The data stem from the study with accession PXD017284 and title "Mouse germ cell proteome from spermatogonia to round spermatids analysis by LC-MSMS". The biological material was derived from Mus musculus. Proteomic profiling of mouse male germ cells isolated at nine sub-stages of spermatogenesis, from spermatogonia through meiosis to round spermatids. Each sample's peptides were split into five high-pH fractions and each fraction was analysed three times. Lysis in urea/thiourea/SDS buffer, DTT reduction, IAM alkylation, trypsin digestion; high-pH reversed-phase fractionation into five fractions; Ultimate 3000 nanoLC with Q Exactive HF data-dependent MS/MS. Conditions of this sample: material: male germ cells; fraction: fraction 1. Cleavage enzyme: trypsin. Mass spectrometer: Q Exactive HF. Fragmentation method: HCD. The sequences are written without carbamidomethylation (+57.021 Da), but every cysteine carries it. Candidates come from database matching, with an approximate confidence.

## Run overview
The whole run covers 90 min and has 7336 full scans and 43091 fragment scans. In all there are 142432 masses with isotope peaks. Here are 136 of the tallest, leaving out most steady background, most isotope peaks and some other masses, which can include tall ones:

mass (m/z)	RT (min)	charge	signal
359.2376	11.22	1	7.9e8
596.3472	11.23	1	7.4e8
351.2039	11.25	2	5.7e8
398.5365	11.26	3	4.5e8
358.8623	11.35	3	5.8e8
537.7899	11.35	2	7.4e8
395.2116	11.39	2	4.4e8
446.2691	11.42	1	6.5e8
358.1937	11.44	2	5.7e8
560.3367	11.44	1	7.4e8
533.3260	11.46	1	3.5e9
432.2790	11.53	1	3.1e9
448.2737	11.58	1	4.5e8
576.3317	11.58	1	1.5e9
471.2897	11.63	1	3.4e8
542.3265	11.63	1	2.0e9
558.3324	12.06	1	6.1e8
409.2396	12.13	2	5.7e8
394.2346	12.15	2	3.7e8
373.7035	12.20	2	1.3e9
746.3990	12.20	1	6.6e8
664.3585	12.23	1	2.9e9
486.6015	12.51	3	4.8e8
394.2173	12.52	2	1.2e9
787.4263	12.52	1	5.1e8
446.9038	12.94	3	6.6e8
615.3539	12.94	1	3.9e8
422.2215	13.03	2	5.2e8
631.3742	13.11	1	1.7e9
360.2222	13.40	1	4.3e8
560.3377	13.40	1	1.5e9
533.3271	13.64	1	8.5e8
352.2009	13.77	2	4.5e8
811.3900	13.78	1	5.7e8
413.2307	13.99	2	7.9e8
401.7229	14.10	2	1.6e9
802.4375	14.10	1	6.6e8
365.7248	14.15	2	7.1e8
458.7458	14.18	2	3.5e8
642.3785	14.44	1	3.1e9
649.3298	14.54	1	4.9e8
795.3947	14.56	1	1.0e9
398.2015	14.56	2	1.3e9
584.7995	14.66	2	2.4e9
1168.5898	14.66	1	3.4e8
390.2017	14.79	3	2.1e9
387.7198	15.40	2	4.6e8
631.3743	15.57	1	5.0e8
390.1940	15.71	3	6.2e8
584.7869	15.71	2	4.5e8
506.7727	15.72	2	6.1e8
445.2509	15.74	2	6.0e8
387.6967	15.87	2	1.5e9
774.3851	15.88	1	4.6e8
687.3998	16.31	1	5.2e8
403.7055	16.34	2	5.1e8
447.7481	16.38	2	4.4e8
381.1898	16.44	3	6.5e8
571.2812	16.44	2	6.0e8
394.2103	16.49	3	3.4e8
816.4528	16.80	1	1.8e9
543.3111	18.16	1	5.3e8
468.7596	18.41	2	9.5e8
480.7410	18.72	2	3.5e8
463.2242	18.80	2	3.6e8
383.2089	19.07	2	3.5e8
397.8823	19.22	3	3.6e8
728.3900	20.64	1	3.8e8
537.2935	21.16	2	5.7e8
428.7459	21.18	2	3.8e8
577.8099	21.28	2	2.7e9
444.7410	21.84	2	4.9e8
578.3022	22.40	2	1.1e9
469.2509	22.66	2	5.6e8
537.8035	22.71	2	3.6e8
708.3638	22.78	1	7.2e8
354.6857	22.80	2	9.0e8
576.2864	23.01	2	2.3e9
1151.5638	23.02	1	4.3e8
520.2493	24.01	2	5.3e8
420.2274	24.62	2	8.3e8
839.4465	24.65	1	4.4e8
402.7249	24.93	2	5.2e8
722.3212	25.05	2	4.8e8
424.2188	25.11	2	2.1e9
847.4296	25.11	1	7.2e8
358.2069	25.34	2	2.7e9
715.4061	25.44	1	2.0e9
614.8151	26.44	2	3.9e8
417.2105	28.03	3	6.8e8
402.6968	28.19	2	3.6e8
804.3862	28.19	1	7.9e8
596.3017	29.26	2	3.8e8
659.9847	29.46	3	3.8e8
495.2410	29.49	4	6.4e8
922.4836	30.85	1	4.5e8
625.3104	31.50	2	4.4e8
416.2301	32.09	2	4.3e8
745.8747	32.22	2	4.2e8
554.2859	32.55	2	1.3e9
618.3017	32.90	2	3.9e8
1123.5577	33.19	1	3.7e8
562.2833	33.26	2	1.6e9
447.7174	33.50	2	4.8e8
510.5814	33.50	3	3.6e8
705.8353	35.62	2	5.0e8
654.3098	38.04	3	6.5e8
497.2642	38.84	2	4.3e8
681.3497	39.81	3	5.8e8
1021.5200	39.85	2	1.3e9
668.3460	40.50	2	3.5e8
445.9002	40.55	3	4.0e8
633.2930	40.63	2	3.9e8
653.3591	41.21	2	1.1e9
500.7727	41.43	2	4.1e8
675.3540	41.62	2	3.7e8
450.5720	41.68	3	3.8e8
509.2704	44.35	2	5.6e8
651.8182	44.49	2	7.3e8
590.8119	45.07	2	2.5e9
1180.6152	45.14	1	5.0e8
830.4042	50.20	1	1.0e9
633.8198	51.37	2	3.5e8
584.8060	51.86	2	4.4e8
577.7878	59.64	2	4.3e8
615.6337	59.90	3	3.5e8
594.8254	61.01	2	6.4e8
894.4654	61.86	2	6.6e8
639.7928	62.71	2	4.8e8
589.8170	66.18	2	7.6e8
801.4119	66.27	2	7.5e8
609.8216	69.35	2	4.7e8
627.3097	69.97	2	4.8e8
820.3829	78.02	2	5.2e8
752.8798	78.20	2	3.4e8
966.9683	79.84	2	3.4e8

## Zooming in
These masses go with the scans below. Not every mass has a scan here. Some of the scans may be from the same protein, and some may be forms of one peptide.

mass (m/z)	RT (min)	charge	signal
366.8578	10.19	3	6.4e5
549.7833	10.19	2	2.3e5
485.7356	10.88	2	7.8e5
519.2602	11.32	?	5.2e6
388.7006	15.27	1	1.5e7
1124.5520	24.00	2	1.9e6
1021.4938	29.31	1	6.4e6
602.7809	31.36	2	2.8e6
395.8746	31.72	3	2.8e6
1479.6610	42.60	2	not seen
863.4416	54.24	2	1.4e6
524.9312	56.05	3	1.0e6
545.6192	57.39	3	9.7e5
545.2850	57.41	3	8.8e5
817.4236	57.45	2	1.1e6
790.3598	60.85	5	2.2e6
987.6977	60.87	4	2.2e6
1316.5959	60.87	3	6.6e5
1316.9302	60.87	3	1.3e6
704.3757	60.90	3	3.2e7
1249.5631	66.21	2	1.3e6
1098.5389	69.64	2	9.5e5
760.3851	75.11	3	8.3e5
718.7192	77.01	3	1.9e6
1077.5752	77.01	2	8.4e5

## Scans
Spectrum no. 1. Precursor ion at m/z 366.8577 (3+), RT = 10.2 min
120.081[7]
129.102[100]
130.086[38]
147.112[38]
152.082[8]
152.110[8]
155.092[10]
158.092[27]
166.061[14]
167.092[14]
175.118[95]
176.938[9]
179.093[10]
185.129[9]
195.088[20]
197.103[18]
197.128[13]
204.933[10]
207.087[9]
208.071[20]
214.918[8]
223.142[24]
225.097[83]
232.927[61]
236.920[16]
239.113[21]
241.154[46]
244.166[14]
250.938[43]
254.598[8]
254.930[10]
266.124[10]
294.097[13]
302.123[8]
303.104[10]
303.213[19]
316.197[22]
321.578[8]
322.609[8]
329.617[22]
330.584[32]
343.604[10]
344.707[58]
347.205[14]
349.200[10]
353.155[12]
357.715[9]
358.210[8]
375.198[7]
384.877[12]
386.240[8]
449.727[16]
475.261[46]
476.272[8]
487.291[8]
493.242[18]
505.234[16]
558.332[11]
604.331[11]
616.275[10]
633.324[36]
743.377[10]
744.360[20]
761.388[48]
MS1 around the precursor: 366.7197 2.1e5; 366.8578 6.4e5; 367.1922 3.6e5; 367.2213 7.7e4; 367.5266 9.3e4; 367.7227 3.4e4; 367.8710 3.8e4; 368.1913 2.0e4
Putative peptide: ISHQSQDRK (prob. 0.99)
Source protein: 14 kDa phosphohistidine phosphatase (Phpt1, Q9DAK9)
Peak labels: 129.102 is y1-H2O | 761.388 is y6 | 130.086 is y1-NH3 | 147.112 is y1 | 633.324 is y5 | 744.360 is y6-NH3 | 303.213 is y2 | 493.242 is y8++ | 449.727 is y7++ | 743.377 is y6-H2O | 152.110 is y2++

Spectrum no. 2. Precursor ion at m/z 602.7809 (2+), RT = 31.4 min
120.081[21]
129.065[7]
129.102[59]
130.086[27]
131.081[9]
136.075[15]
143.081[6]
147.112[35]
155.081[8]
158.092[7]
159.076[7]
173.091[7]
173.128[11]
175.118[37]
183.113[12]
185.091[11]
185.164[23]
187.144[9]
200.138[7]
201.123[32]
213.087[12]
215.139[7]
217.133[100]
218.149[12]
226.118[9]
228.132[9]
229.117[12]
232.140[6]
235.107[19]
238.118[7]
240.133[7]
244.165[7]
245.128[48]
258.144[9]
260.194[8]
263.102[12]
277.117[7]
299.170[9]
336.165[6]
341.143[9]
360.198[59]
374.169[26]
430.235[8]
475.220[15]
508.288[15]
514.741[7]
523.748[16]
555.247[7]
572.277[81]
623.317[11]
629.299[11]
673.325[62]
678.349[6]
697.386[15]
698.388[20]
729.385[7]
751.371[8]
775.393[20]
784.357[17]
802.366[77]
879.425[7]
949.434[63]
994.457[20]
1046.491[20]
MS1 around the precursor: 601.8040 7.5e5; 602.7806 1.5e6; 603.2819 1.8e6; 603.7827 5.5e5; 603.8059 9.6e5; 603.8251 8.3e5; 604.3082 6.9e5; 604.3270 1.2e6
Putative peptide: GTPFETPDQGR (prob. 0.99)
Source protein: ORM1-like protein 1 (Ormdl1, Q921I0)
Peak labels: 217.133 is internal-PF-CO | 572.277 is y5 | 802.366 is y7 | 949.434 is y8 | 673.325 is y6 | 360.198 is y3 | 245.128 is internal-PF | 175.118 is y1 | 374.169 is internal-PFE | 120.081 is immonium F | 1046.491 is y9 | 784.357 is y7-H2O | 523.748 is y9++ | 475.220 is y4 | 213.087 is internal-PD | 185.091 is internal-PD-CO | 228.132 is a3 | 341.143 is internal-PDQ | 131.081 is a2 | 555.247 is y5-NH3 | 277.117 is internal-FE | 238.118 is b3-H2O | 159.076 is b2 | 158.092 is y1-NH3 | 514.741 is y9-H2O++ | 232.140 is y2

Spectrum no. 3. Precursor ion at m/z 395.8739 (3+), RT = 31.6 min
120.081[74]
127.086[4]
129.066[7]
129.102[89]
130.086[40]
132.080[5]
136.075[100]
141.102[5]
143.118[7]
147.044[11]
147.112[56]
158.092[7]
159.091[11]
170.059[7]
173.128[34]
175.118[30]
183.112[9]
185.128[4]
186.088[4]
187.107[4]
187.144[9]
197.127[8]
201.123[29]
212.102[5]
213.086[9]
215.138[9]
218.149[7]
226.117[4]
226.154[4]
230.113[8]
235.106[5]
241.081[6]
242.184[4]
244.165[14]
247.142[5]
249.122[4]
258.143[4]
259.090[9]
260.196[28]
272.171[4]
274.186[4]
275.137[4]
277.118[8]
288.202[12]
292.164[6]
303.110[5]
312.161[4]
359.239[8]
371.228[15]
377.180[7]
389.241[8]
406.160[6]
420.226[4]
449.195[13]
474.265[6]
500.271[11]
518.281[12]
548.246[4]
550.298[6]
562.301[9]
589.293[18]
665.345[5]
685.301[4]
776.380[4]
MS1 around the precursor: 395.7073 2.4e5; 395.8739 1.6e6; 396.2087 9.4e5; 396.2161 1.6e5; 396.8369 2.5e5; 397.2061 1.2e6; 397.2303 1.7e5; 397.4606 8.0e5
Putative peptide: YKTQFEELK (prob. 0.99)
Source protein: Nucleoprotein TPR (Tpr, F6ZDS4)
Peak labels: 136.075 is immonium Y | 129.102 is y1-H2O | 120.081 is immonium F | 147.112 is y1 | 130.086 is y1-NH3 | 260.196 is y2 | 371.228 is y3-H2O | 518.281 is y4 | 500.271 is y4-H2O | 259.090 is internal-EE | 277.118 is internal-FE | 230.113 is internal-TQ | 389.241 is y3 | 377.180 is internal-TQF | 292.164 is b2 | 241.081 is internal-EE-H2O | 406.160 is internal-FEE | 665.345 is y5 | 212.102 is internal-TQ-H2O | 275.137 is b2-NH3 | 776.380 is y6-NH3 | 249.122 is internal-FE-CO | 242.184 is y2-H2O

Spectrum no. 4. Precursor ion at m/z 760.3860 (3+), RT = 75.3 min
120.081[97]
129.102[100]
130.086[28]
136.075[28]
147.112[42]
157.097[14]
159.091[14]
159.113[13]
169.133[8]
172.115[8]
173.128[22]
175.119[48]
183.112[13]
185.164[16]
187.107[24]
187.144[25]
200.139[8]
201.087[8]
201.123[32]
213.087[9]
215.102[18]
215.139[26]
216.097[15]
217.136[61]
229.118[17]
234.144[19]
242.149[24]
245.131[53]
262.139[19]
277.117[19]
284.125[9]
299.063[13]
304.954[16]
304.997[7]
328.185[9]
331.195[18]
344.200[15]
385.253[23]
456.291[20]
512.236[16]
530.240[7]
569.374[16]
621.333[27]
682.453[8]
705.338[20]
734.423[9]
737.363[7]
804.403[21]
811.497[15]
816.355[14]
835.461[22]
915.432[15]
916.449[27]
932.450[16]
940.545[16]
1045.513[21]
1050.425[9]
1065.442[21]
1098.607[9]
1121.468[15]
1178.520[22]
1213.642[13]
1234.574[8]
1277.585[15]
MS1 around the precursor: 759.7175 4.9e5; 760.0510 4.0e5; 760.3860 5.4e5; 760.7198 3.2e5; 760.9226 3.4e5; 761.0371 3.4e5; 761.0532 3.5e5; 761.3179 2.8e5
Putative peptide: ETREETGIEASQLTIIEGFR (prob. 0.90)
Source protein: Bis(5'-nucleosyl)-tetraphosphatase [asymmetrical] (Nudt2, P56380)
Peak labels: 120.081 is immonium F | 175.119 is y1 | 621.333 is y5 | 916.449 is b8 | 835.461 is y7 | 213.087 is b2-H2O | 734.423 is y6
Looks chimeric with: SSMDSAEELLAPLR (2+), giving 385.253 is y3 | 456.291 is y4 | 569.374 is y5 | 811.497 is y7 | 940.545 is y8 | 1098.607 is y10 | 1213.642 is y11

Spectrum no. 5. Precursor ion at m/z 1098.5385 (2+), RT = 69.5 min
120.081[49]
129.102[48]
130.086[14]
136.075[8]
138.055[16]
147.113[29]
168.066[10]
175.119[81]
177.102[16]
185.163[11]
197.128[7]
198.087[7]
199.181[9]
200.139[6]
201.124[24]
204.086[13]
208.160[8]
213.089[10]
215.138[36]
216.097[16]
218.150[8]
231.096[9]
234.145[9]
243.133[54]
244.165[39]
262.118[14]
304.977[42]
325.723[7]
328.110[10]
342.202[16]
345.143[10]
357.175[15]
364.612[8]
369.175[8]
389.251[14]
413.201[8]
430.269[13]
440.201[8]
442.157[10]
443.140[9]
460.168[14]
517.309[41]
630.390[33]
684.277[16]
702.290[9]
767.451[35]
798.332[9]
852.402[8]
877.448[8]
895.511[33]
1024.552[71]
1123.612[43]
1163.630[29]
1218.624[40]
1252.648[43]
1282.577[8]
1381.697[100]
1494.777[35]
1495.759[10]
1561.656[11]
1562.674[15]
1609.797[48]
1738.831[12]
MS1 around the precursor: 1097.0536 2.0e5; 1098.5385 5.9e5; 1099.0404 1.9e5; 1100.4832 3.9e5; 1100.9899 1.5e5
Putative peptide: LENTEDIEEVEQHIQTIR (prob. 0.99)
Source protein: Lysosomal cobalamin transport escort protein LMBD1 (Lmbrd1, Q8K0B2)
Peak labels: 1381.697 is y11 | 175.119 is y1 | 1024.552 is y8 | 243.133 is b2 | 1609.797 is y13 | 1123.612 is y9 | 1252.648 is y10 | 517.309 is y4 | 215.138 is a2 | 1494.777 is y12 | 767.451 is y6 | 630.390 is y5 | 895.511 is y7 | 684.277 is b6-H2O | 216.097 is internal-NT | 357.175 is b3 | 460.168 is internal-NTED | 389.251 is y3 | 1738.831 is y14 | 231.096 is internal-TE | 702.290 is b6 | 198.087 is internal-NT-H2O

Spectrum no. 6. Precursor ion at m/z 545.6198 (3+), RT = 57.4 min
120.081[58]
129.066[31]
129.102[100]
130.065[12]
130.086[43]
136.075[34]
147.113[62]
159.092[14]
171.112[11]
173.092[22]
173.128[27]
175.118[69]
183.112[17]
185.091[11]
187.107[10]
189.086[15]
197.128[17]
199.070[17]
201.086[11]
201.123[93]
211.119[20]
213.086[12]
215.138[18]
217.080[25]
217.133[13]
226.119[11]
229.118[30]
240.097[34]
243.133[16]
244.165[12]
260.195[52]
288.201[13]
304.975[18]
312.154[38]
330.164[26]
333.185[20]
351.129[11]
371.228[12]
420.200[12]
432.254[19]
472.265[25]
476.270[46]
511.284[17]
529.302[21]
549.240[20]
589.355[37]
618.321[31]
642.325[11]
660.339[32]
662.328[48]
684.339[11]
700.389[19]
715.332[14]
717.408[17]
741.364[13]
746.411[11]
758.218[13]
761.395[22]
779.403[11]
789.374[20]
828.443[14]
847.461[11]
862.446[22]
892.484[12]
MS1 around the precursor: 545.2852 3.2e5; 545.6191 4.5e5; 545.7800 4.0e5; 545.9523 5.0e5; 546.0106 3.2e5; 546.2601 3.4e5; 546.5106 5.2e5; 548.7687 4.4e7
Putative peptide: KAIESMEQQLSELK via the M+1 peak (prob. 0.99)
Source protein: Nucleoprotein TPR (Tpr, F6ZDS4)
Peak labels: 129.102 is y1-H2O | 147.113 is y1 | 260.195 is y2 | 476.270 is y4 | 130.086 is y1-NH3 | 312.154 is internal-IES-H2O | 589.355 is y5 | 660.339 is b6 | 330.164 is internal-IES | 529.302 is b5 | 789.374 is b7 | 700.389 is y6-NH3 | 511.284 is b5-H2O | 717.408 is y6 | 183.112 is b2-NH3 | 828.443 is y7-NH3 | 371.228 is y3-H2O | 642.325 is b6-H2O

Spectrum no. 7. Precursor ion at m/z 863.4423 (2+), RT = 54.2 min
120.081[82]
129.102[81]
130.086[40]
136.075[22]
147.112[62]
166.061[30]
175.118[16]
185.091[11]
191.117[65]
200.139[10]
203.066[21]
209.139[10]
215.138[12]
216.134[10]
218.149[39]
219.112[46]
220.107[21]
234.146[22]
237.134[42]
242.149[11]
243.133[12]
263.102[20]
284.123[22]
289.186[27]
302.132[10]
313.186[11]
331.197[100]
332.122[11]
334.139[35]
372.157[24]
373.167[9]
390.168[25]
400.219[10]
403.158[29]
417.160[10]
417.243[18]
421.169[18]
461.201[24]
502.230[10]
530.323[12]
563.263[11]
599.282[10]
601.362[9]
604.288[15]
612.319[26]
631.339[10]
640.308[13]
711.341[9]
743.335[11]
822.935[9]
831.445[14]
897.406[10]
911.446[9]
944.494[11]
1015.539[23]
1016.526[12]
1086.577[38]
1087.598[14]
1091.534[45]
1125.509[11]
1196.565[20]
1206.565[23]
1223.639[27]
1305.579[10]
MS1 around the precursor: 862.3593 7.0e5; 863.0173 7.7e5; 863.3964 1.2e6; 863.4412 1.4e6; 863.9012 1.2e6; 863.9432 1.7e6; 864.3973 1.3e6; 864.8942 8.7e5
Putative peptide: ELM[Oxidation]LHAADVEALQAAK (prob. 0.99)
Source protein: Nucleoprotein TPR (Tpr, F6ZDS4)
Peak labels: 129.102 is y1-H2O | 147.112 is y1 | 130.086 is y1-NH3 | 218.149 is y2 | 1086.577 is y11 | 289.186 is y3 | 1223.639 is y12 | 612.319 is y12++ | 390.168 is b3 | 372.157 is b3-H2O | 1015.539 is y10 | 1196.565 is b11 | 417.243 is y4 | 831.445 is prec-CH4SO++ | 640.308 is b5 | 530.323 is y5 | 243.133 is b2 | 215.138 is a2 | 944.494 is y9 | 563.263 is b10++ | 313.186 is internal-ALQ | 1125.509 is b10 | 897.406 is b8 | 200.139 is y2-H2O | 400.219 is y4-NH3 | 711.341 is b6 | 601.362 is y6

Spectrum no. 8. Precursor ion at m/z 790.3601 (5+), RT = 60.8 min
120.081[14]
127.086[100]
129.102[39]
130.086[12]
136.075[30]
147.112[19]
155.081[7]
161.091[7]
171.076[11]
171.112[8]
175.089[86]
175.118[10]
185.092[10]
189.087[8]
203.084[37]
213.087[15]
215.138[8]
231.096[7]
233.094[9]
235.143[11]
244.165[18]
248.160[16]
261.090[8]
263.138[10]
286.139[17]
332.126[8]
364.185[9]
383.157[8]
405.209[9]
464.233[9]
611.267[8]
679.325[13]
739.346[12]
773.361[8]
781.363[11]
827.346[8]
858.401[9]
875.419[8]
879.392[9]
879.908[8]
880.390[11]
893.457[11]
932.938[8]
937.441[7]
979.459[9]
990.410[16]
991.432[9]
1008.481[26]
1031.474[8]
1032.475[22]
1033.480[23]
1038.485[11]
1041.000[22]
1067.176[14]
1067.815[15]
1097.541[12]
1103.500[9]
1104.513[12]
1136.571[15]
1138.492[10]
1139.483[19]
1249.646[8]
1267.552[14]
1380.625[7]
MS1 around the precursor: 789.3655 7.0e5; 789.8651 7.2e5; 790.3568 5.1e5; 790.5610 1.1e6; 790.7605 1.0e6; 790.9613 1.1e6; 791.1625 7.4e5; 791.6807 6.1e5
Putative peptide: AMETSTQSSGDHQEQHISVQEMQELKDTLSQSETK (prob. 0.90)
Source protein: Nucleoprotein TPR (Tpr, F6ZDS4)
Peak labels: 175.089 is a2 | 129.102 is y1-H2O | 203.084 is b2 | 1008.481 is y9 | 1032.475 is y18-NH3++ | 1041.000 is y18++ | 147.112 is y1 | 248.160 is y2 | 1136.571 is y10 | 1067.176 is y28+++ | 679.325 is y6 | 130.086 is y1-NH3 | 1097.541 is y19++ | 893.457 is y8 | 464.233 is y4 | 1249.646 is y11 | 875.419 is y15-NH3++ | 332.126 is b3

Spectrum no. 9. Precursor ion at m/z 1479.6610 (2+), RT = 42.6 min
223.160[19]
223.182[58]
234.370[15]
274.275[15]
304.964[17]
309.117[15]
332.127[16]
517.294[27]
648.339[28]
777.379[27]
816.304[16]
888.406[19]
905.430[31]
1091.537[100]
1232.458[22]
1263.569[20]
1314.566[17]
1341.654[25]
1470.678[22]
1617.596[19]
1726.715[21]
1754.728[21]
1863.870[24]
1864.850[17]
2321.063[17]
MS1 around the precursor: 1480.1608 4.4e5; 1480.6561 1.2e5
Putative peptide: AMETSTQSSGDHQEQHISVQEMQELK (prob. 0.90)
Source protein: Nucleoprotein TPR (Tpr, F6ZDS4)
Peak labels: 1091.537 is y9 | 905.430 is y7 | 648.339 is y5 | 777.379 is y6 | 517.294 is y4 | 1863.870 is y15 | 1470.678 is prec-H2O++ | 1754.728 is b16 | 1263.569 is y22++ | 888.406 is y7-NH3 | 2321.063 is y20-NH3 | 332.127 is b3

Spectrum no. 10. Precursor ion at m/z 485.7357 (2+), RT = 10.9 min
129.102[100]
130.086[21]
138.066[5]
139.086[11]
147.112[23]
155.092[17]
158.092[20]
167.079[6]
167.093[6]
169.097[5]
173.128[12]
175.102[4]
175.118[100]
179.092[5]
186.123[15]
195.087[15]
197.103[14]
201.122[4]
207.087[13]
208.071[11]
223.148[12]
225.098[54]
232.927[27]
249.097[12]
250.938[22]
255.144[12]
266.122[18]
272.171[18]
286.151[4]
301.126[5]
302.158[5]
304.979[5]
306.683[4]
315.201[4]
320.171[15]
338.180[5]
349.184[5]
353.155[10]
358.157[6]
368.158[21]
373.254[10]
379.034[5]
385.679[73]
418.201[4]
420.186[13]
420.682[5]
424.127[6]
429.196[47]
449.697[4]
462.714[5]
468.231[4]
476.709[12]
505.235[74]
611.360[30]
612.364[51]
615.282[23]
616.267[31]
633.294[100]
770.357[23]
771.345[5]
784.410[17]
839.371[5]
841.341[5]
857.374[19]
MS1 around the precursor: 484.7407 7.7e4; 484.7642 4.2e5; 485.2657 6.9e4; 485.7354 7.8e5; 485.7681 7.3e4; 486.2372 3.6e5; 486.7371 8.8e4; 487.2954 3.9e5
Compared with scan 1, this peptide measures about 128.09 Da lighter. Shifted by that mass, divided by the ion's charge: that scan's y2 to 175.118 (y1 here), y5 to 505.235 (y4 here), y6 to 633.294 (y5 here), y7++ to 385.679 (y6++ here), y8++ to 429.196 (y7++ here).
Putative peptide: ISHQSQDR (prob. 0.99)
Source protein: 14 kDa phosphohistidine phosphatase (Phpt1, Q9DAK9)
Peak labels: 633.294 is y5 | 175.118 is y1 | 505.235 is y4 | 385.679 is y6++ | 225.098 is internal-SH | 429.196 is y7++ | 616.267 is y5-NH3 | 615.282 is y5-H2O | 770.357 is y6 | 158.092 is y1-NH3 | 857.374 is y7 | 266.122 is internal-HQ | 320.171 is b3-H2O | 197.103 is internal-SH-CO | 207.087 is internal-SH-H2O | 420.186 is y7-H2O++ | 173.128 is a2 | 353.155 is internal-SHQ | 338.180 is b3 | 420.682 is y7-NH3++ | 839.371 is y7-H2O | 201.122 is b2 | 418.201 is y3

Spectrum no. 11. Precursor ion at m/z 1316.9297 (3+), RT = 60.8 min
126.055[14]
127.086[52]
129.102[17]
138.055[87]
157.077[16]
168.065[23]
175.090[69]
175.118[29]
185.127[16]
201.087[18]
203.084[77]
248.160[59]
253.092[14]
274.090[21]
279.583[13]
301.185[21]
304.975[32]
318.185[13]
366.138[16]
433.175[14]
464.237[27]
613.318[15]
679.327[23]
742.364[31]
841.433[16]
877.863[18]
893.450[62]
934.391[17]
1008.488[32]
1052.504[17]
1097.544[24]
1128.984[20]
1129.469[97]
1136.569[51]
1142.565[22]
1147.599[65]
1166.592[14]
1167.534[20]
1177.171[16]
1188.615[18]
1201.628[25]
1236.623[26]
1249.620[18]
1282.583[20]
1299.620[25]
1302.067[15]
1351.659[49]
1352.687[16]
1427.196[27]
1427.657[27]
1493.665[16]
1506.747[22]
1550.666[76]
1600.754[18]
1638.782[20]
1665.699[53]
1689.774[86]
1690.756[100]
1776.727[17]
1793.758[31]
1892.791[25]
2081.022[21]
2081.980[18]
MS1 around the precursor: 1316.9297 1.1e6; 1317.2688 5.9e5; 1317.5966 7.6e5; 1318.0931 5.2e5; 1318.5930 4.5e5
Putative peptide: AMETSTQSSGDHQEQHISVQEMQELKDTLSQSETK via the M+1 peak (prob. 0.90)
Source protein: Nucleoprotein TPR (Tpr, F6ZDS4)
Peak labels: 203.084 is b2 | 175.090 is a2 | 893.450 is y8 | 248.160 is y2 | 1136.569 is y10 | 1008.488 is y9 | 464.237 is y4 | 1427.196 is y24++ | 1097.544 is y19++ | 679.327 is y6 | 1506.747 is y13 | 2081.022 is y18 | 877.863 is b16++ | 934.391 is b17++ | 129.102 is y1-H2O | 433.175 is b4

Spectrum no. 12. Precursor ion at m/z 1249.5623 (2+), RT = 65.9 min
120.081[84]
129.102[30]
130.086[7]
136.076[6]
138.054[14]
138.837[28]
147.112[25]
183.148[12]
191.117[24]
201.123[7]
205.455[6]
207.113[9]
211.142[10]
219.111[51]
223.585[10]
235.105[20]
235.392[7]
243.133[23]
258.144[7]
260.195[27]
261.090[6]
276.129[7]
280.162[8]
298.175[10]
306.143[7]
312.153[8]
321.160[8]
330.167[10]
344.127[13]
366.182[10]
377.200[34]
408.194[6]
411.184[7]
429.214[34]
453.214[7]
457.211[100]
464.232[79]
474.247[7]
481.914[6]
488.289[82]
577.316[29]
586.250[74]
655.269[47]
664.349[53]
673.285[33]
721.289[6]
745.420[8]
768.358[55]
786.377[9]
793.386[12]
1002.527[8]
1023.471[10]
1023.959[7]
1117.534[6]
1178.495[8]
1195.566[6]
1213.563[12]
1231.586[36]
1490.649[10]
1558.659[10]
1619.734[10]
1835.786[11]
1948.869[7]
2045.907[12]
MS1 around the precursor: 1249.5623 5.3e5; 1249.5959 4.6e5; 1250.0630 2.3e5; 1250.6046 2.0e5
Putative peptide: FAFSPLSEEDEEDEQKEPMLK (prob. 0.99)
Source protein: Transmembrane protein 87A (Tmem87a, Q8BXN9)
Peak labels: 120.081 is immonium F | 488.289 is y4 | 219.111 is b2 | 129.102 is y1-H2O | 260.195 is y2 | 147.112 is y1 | 191.117 is a2 | 2045.907 is y17 | 1835.786 is y15 | 366.182 is b3 | 1619.734 is y13 | 1490.649 is y12 | 330.167 is internal-LSE | 298.175 is internal-SPL | 1023.471 is y17++ | 1002.527 is y8 | 745.420 is y6 | 312.153 is internal-LSE-H2O | 130.086 is y1-NH3 | 306.143 is internal-AFS | 1948.869 is y16 | 453.214 is b4 | 1117.534 is y9

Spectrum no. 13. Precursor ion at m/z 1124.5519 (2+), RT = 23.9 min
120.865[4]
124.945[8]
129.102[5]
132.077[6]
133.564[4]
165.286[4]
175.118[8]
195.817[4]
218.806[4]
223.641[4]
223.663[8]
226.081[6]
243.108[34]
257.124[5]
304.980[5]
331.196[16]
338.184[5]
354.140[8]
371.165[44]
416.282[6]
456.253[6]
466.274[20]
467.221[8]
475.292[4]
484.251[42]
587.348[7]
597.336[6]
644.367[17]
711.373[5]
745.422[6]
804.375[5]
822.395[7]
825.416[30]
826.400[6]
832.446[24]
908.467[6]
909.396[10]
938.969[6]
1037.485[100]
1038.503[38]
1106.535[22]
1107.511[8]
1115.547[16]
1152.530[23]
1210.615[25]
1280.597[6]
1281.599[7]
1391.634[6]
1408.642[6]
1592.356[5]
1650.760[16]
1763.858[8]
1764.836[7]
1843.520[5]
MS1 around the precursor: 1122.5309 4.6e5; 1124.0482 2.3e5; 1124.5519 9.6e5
Putative peptide: NQQLINQQKDPDTEEYRK via the M+1 peak (prob. 0.99)
Source protein: Nucleoprotein TPR (Tpr, F6ZDS4)
Peak labels: 1037.485 is y8 | 371.165 is b3 | 484.251 is b4 | 243.108 is b2 | 825.416 is y6 | 1210.615 is b10 | 1152.530 is y9 | 466.274 is y3 | 1115.547 is prec-NH3++ | 1650.760 is y13 | 467.221 is b4-NH3 | 1763.858 is y14 | 354.140 is b3-NH3 | 822.395 is b7-NH3 | 1281.599 is y10 isotope | 1764.836 is b15-NH3 | 226.081 is b2-NH3 | 1391.634 is y11-NH3 | 938.969 is y15++ | 1280.597 is y10 | 456.253 is a4 | 597.336 is b5 | 129.102 is y1-H2O | 711.373 is b6 | 257.124 is internal-QQ

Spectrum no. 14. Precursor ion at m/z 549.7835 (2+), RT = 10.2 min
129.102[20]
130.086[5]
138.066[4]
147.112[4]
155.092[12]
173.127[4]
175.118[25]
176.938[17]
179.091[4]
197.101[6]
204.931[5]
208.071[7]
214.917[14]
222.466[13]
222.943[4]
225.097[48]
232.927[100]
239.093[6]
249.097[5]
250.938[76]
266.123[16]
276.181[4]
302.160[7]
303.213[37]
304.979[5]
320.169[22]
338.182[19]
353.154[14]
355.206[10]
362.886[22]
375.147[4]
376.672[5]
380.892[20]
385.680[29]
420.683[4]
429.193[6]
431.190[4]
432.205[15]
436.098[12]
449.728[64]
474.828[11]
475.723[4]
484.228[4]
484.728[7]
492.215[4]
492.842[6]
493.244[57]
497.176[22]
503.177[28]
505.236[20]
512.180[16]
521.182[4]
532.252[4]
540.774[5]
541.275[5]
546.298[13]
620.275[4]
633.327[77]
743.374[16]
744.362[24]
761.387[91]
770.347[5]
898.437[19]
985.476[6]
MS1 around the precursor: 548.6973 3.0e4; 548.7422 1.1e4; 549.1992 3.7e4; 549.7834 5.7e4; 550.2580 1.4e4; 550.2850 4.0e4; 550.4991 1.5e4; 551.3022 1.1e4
Same neutral mass as scan 1, at another charge and at about the same time. Shared peaks include scan 1's y1, y2, y5, y6, y7++ and y8++.
Putative peptide: ISHQSQDRK (prob. 0.99)
Source protein: 14 kDa phosphohistidine phosphatase (Phpt1, Q9DAK9)
Peak labels: 761.387 is y6 | 633.327 is y5 | 449.728 is y7++ | 493.244 is y8++ | 225.097 is internal-SH | 303.213 is y2 | 744.362 is y6-NH3 | 320.169 is b3-H2O | 129.102 is y1-H2O | 338.182 is b3 | 898.437 is y7 | 266.123 is internal-HQ | 743.374 is y6-H2O | 353.154 is internal-SHQ | 546.298 is y4 | 484.728 is y8-NH3++ | 197.101 is internal-SH-CO | 985.476 is y8 | 541.275 is prec-NH3++ | 130.086 is y1-NH3 | 540.774 is prec-H2O++ | 173.127 is a2 | 147.112 is y1

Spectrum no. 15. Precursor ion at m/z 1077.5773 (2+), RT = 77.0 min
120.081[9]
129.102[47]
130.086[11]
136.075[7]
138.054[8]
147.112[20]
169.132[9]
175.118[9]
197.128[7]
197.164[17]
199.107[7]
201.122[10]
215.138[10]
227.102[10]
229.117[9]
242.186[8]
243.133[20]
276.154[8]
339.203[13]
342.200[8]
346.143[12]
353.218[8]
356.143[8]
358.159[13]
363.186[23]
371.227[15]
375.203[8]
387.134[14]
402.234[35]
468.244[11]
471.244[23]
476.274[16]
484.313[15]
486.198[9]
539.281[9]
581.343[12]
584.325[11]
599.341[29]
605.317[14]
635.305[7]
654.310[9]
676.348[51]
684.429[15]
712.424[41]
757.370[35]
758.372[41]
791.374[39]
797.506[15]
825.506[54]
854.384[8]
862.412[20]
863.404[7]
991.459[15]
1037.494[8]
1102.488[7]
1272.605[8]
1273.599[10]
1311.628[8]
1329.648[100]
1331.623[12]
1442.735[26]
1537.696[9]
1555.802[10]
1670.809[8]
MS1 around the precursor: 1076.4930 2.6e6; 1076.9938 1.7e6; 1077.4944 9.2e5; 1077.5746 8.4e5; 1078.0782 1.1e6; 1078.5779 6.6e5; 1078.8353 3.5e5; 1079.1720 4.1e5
Putative peptide: KLELDILPLQEAN[Deamidated]AELSEK (prob. 0.99)
Source protein: Nucleoprotein TPR (Tpr, F6ZDS4)
Peak labels: 1329.648 is y12 | 825.506 is b7 | 676.348 is y6 | 129.102 is y1-H2O | 712.424 is b6 | 791.374 is y7 | 599.341 is b5 | 1442.735 is y13 | 363.186 is y3 | 471.244 is internal-LELD | 243.133 is internal-LE | 862.412 is y8 | 147.112 is y1 | 476.274 is y4 | 484.313 is b4 | 684.429 is a6 | 797.506 is a7 | 991.459 is y9 | 371.227 is b3 | 605.317 is y5 | 358.159 is internal-ELD | 339.203 is internal-PLQ | 130.086 is y1-NH3 | 468.244 is internal-PLQE | 215.138 is internal-LE-CO | 1555.802 is y14 | 201.122 is internal-LS | 654.310 is internal-PLQEAN[Deamidated] | 539.281 is internal-PLQEA | 229.117 is internal-LD | 342.200 is internal-LDI | 276.154 is y2 | 1311.628 is y12-H2O | 242.186 is b2 | 353.218 is b3-H2O | 1102.488 is y10-NH3

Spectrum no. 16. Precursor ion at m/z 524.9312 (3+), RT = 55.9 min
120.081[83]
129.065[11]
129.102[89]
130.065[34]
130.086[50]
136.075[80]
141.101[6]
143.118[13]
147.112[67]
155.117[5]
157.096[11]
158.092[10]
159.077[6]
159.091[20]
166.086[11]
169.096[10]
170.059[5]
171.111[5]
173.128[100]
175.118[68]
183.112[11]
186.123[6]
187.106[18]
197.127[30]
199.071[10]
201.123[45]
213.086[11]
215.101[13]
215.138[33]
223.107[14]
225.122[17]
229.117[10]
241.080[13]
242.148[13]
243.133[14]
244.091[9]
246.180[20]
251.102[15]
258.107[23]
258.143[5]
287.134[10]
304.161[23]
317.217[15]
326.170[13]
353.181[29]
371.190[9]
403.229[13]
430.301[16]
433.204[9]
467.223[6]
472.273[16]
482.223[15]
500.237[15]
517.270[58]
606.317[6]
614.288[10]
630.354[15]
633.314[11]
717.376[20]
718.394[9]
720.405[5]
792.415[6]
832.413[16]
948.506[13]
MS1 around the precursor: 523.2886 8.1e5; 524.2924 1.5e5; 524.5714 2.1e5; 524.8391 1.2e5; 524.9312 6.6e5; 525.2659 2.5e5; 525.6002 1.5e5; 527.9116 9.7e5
Putative peptide: ELQELQDSLNVER (prob. 0.99)
Source protein: Nucleoprotein TPR (Tpr, F6ZDS4)
Peak labels: 175.118 is y1 | 517.270 is y4 | 215.138 is a2 | 353.181 is b3-H2O | 304.161 is y2 | 225.122 is b2-H2O | 832.413 is y7 | 482.223 is b4-H2O | 500.237 is b4 | 630.354 is y5 | 243.133 is b2 | 403.229 is y3 | 158.092 is y1-NH3 | 287.134 is y2-NH3 | 371.190 is b3

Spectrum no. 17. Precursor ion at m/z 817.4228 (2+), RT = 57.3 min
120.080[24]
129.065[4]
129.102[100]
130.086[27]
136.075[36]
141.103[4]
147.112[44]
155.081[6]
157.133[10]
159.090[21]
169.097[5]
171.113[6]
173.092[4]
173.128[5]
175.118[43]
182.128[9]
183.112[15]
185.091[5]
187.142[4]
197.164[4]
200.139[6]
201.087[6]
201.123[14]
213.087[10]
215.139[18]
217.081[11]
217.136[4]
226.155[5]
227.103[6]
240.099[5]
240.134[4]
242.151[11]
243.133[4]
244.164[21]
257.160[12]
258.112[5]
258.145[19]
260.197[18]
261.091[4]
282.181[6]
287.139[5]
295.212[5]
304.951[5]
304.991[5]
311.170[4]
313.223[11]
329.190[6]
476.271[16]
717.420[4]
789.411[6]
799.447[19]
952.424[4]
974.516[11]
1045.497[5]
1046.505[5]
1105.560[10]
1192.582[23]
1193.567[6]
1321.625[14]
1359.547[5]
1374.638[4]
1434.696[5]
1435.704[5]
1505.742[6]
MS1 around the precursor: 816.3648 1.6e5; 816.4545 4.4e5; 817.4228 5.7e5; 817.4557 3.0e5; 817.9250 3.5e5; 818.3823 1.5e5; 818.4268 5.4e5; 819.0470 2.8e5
Putative peptide: KAIESMEQQLSELK (prob. 0.99)
Source protein: Nucleoprotein TPR (Tpr, F6ZDS4)
Peak labels: 129.102 is y1-H2O | 147.112 is y1 | 130.086 is y1-NH3 | 1192.582 is y10 | 260.197 is y2 | 476.271 is y4 | 183.112 is b2-NH3 | 1321.625 is y11 | 974.516 is y8 | 313.223 is b3 | 1105.560 is y9 | 182.128 is b2-H2O | 1505.742 is y13 | 200.139 is b2 | 1046.505 is b9 isotope | 1435.704 is y12 isotope | 1434.696 is y12 | 1045.497 is b9 | 295.212 is b3-H2O | 717.420 is y6 | 1374.638 is b12

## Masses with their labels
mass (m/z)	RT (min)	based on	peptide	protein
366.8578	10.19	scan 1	ISHQSQDRK	Phpt1
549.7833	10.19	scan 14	ISHQSQDRK	Phpt1
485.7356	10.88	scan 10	ISHQSQDR	Phpt1
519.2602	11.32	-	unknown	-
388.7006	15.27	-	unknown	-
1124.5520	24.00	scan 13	NQQLINQQKDPDTEEYRK via the M+1 peak	Tpr
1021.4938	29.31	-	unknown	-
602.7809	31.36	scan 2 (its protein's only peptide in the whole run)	GTPFETPDQGR	Ormdl1 (rests on one peptide)
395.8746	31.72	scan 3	YKTQFEELK	Tpr
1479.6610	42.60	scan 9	AMETSTQSSGDHQEQHISVQEMQELK	Tpr
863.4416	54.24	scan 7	ELM[Oxidation]LHAADVEALQAAK	Tpr
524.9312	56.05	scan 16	ELQELQDSLNVER	Tpr
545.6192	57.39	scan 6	KAIESMEQQLSELK via the M+1 peak	Tpr
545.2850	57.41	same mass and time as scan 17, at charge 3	KAIESMEQQLSELK	Tpr
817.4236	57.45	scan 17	KAIESMEQQLSELK	Tpr
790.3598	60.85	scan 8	AMETSTQSSGDHQEQHISVQEMQELKDTLSQSETK	Tpr
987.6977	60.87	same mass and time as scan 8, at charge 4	AMETSTQSSGDHQEQHISVQEMQELKDTLSQSETK	Tpr
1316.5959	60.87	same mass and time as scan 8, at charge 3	AMETSTQSSGDHQEQHISVQEMQELKDTLSQSETK	Tpr
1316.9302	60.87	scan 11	AMETSTQSSGDHQEQHISVQEMQELKDTLSQSETK via the M+1 peak	Tpr
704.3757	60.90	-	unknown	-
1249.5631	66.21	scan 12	FAFSPLSEEDEEDEQKEPMLK	Tmem87a
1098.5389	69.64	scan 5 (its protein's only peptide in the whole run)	LENTEDIEEVEQHIQTIR	Lmbrd1 (rests on one peptide)
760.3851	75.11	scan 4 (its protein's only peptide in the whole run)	ETREETGIEASQLTIIEGFR	Nudt2 (rests on one peptide)
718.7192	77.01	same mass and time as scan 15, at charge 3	KLELDILPLQEAN[Deamidated]AELSEK	Tpr
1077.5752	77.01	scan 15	KLELDILPLQEAN[Deamidated]AELSEK	Tpr

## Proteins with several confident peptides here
- Scans 1, 10 and 14: 2 peptides of 14 kDa phosphohistidine phosphatase (Phpt1, Q9DAK9). These scans cover residues 78-86 of its 124 residues.
- Scans 3, 6, 7, 8, 9, 11, 13, 15, 16 and 17: 8 peptides of Nucleoprotein TPR (Tpr, F6ZDS4). These scans cover residues 1098-1111, 1159-1174, 1308-1320, 1373-1391, 1413-1430, 1515-1523 and 1529-1563 of its 2431 residues.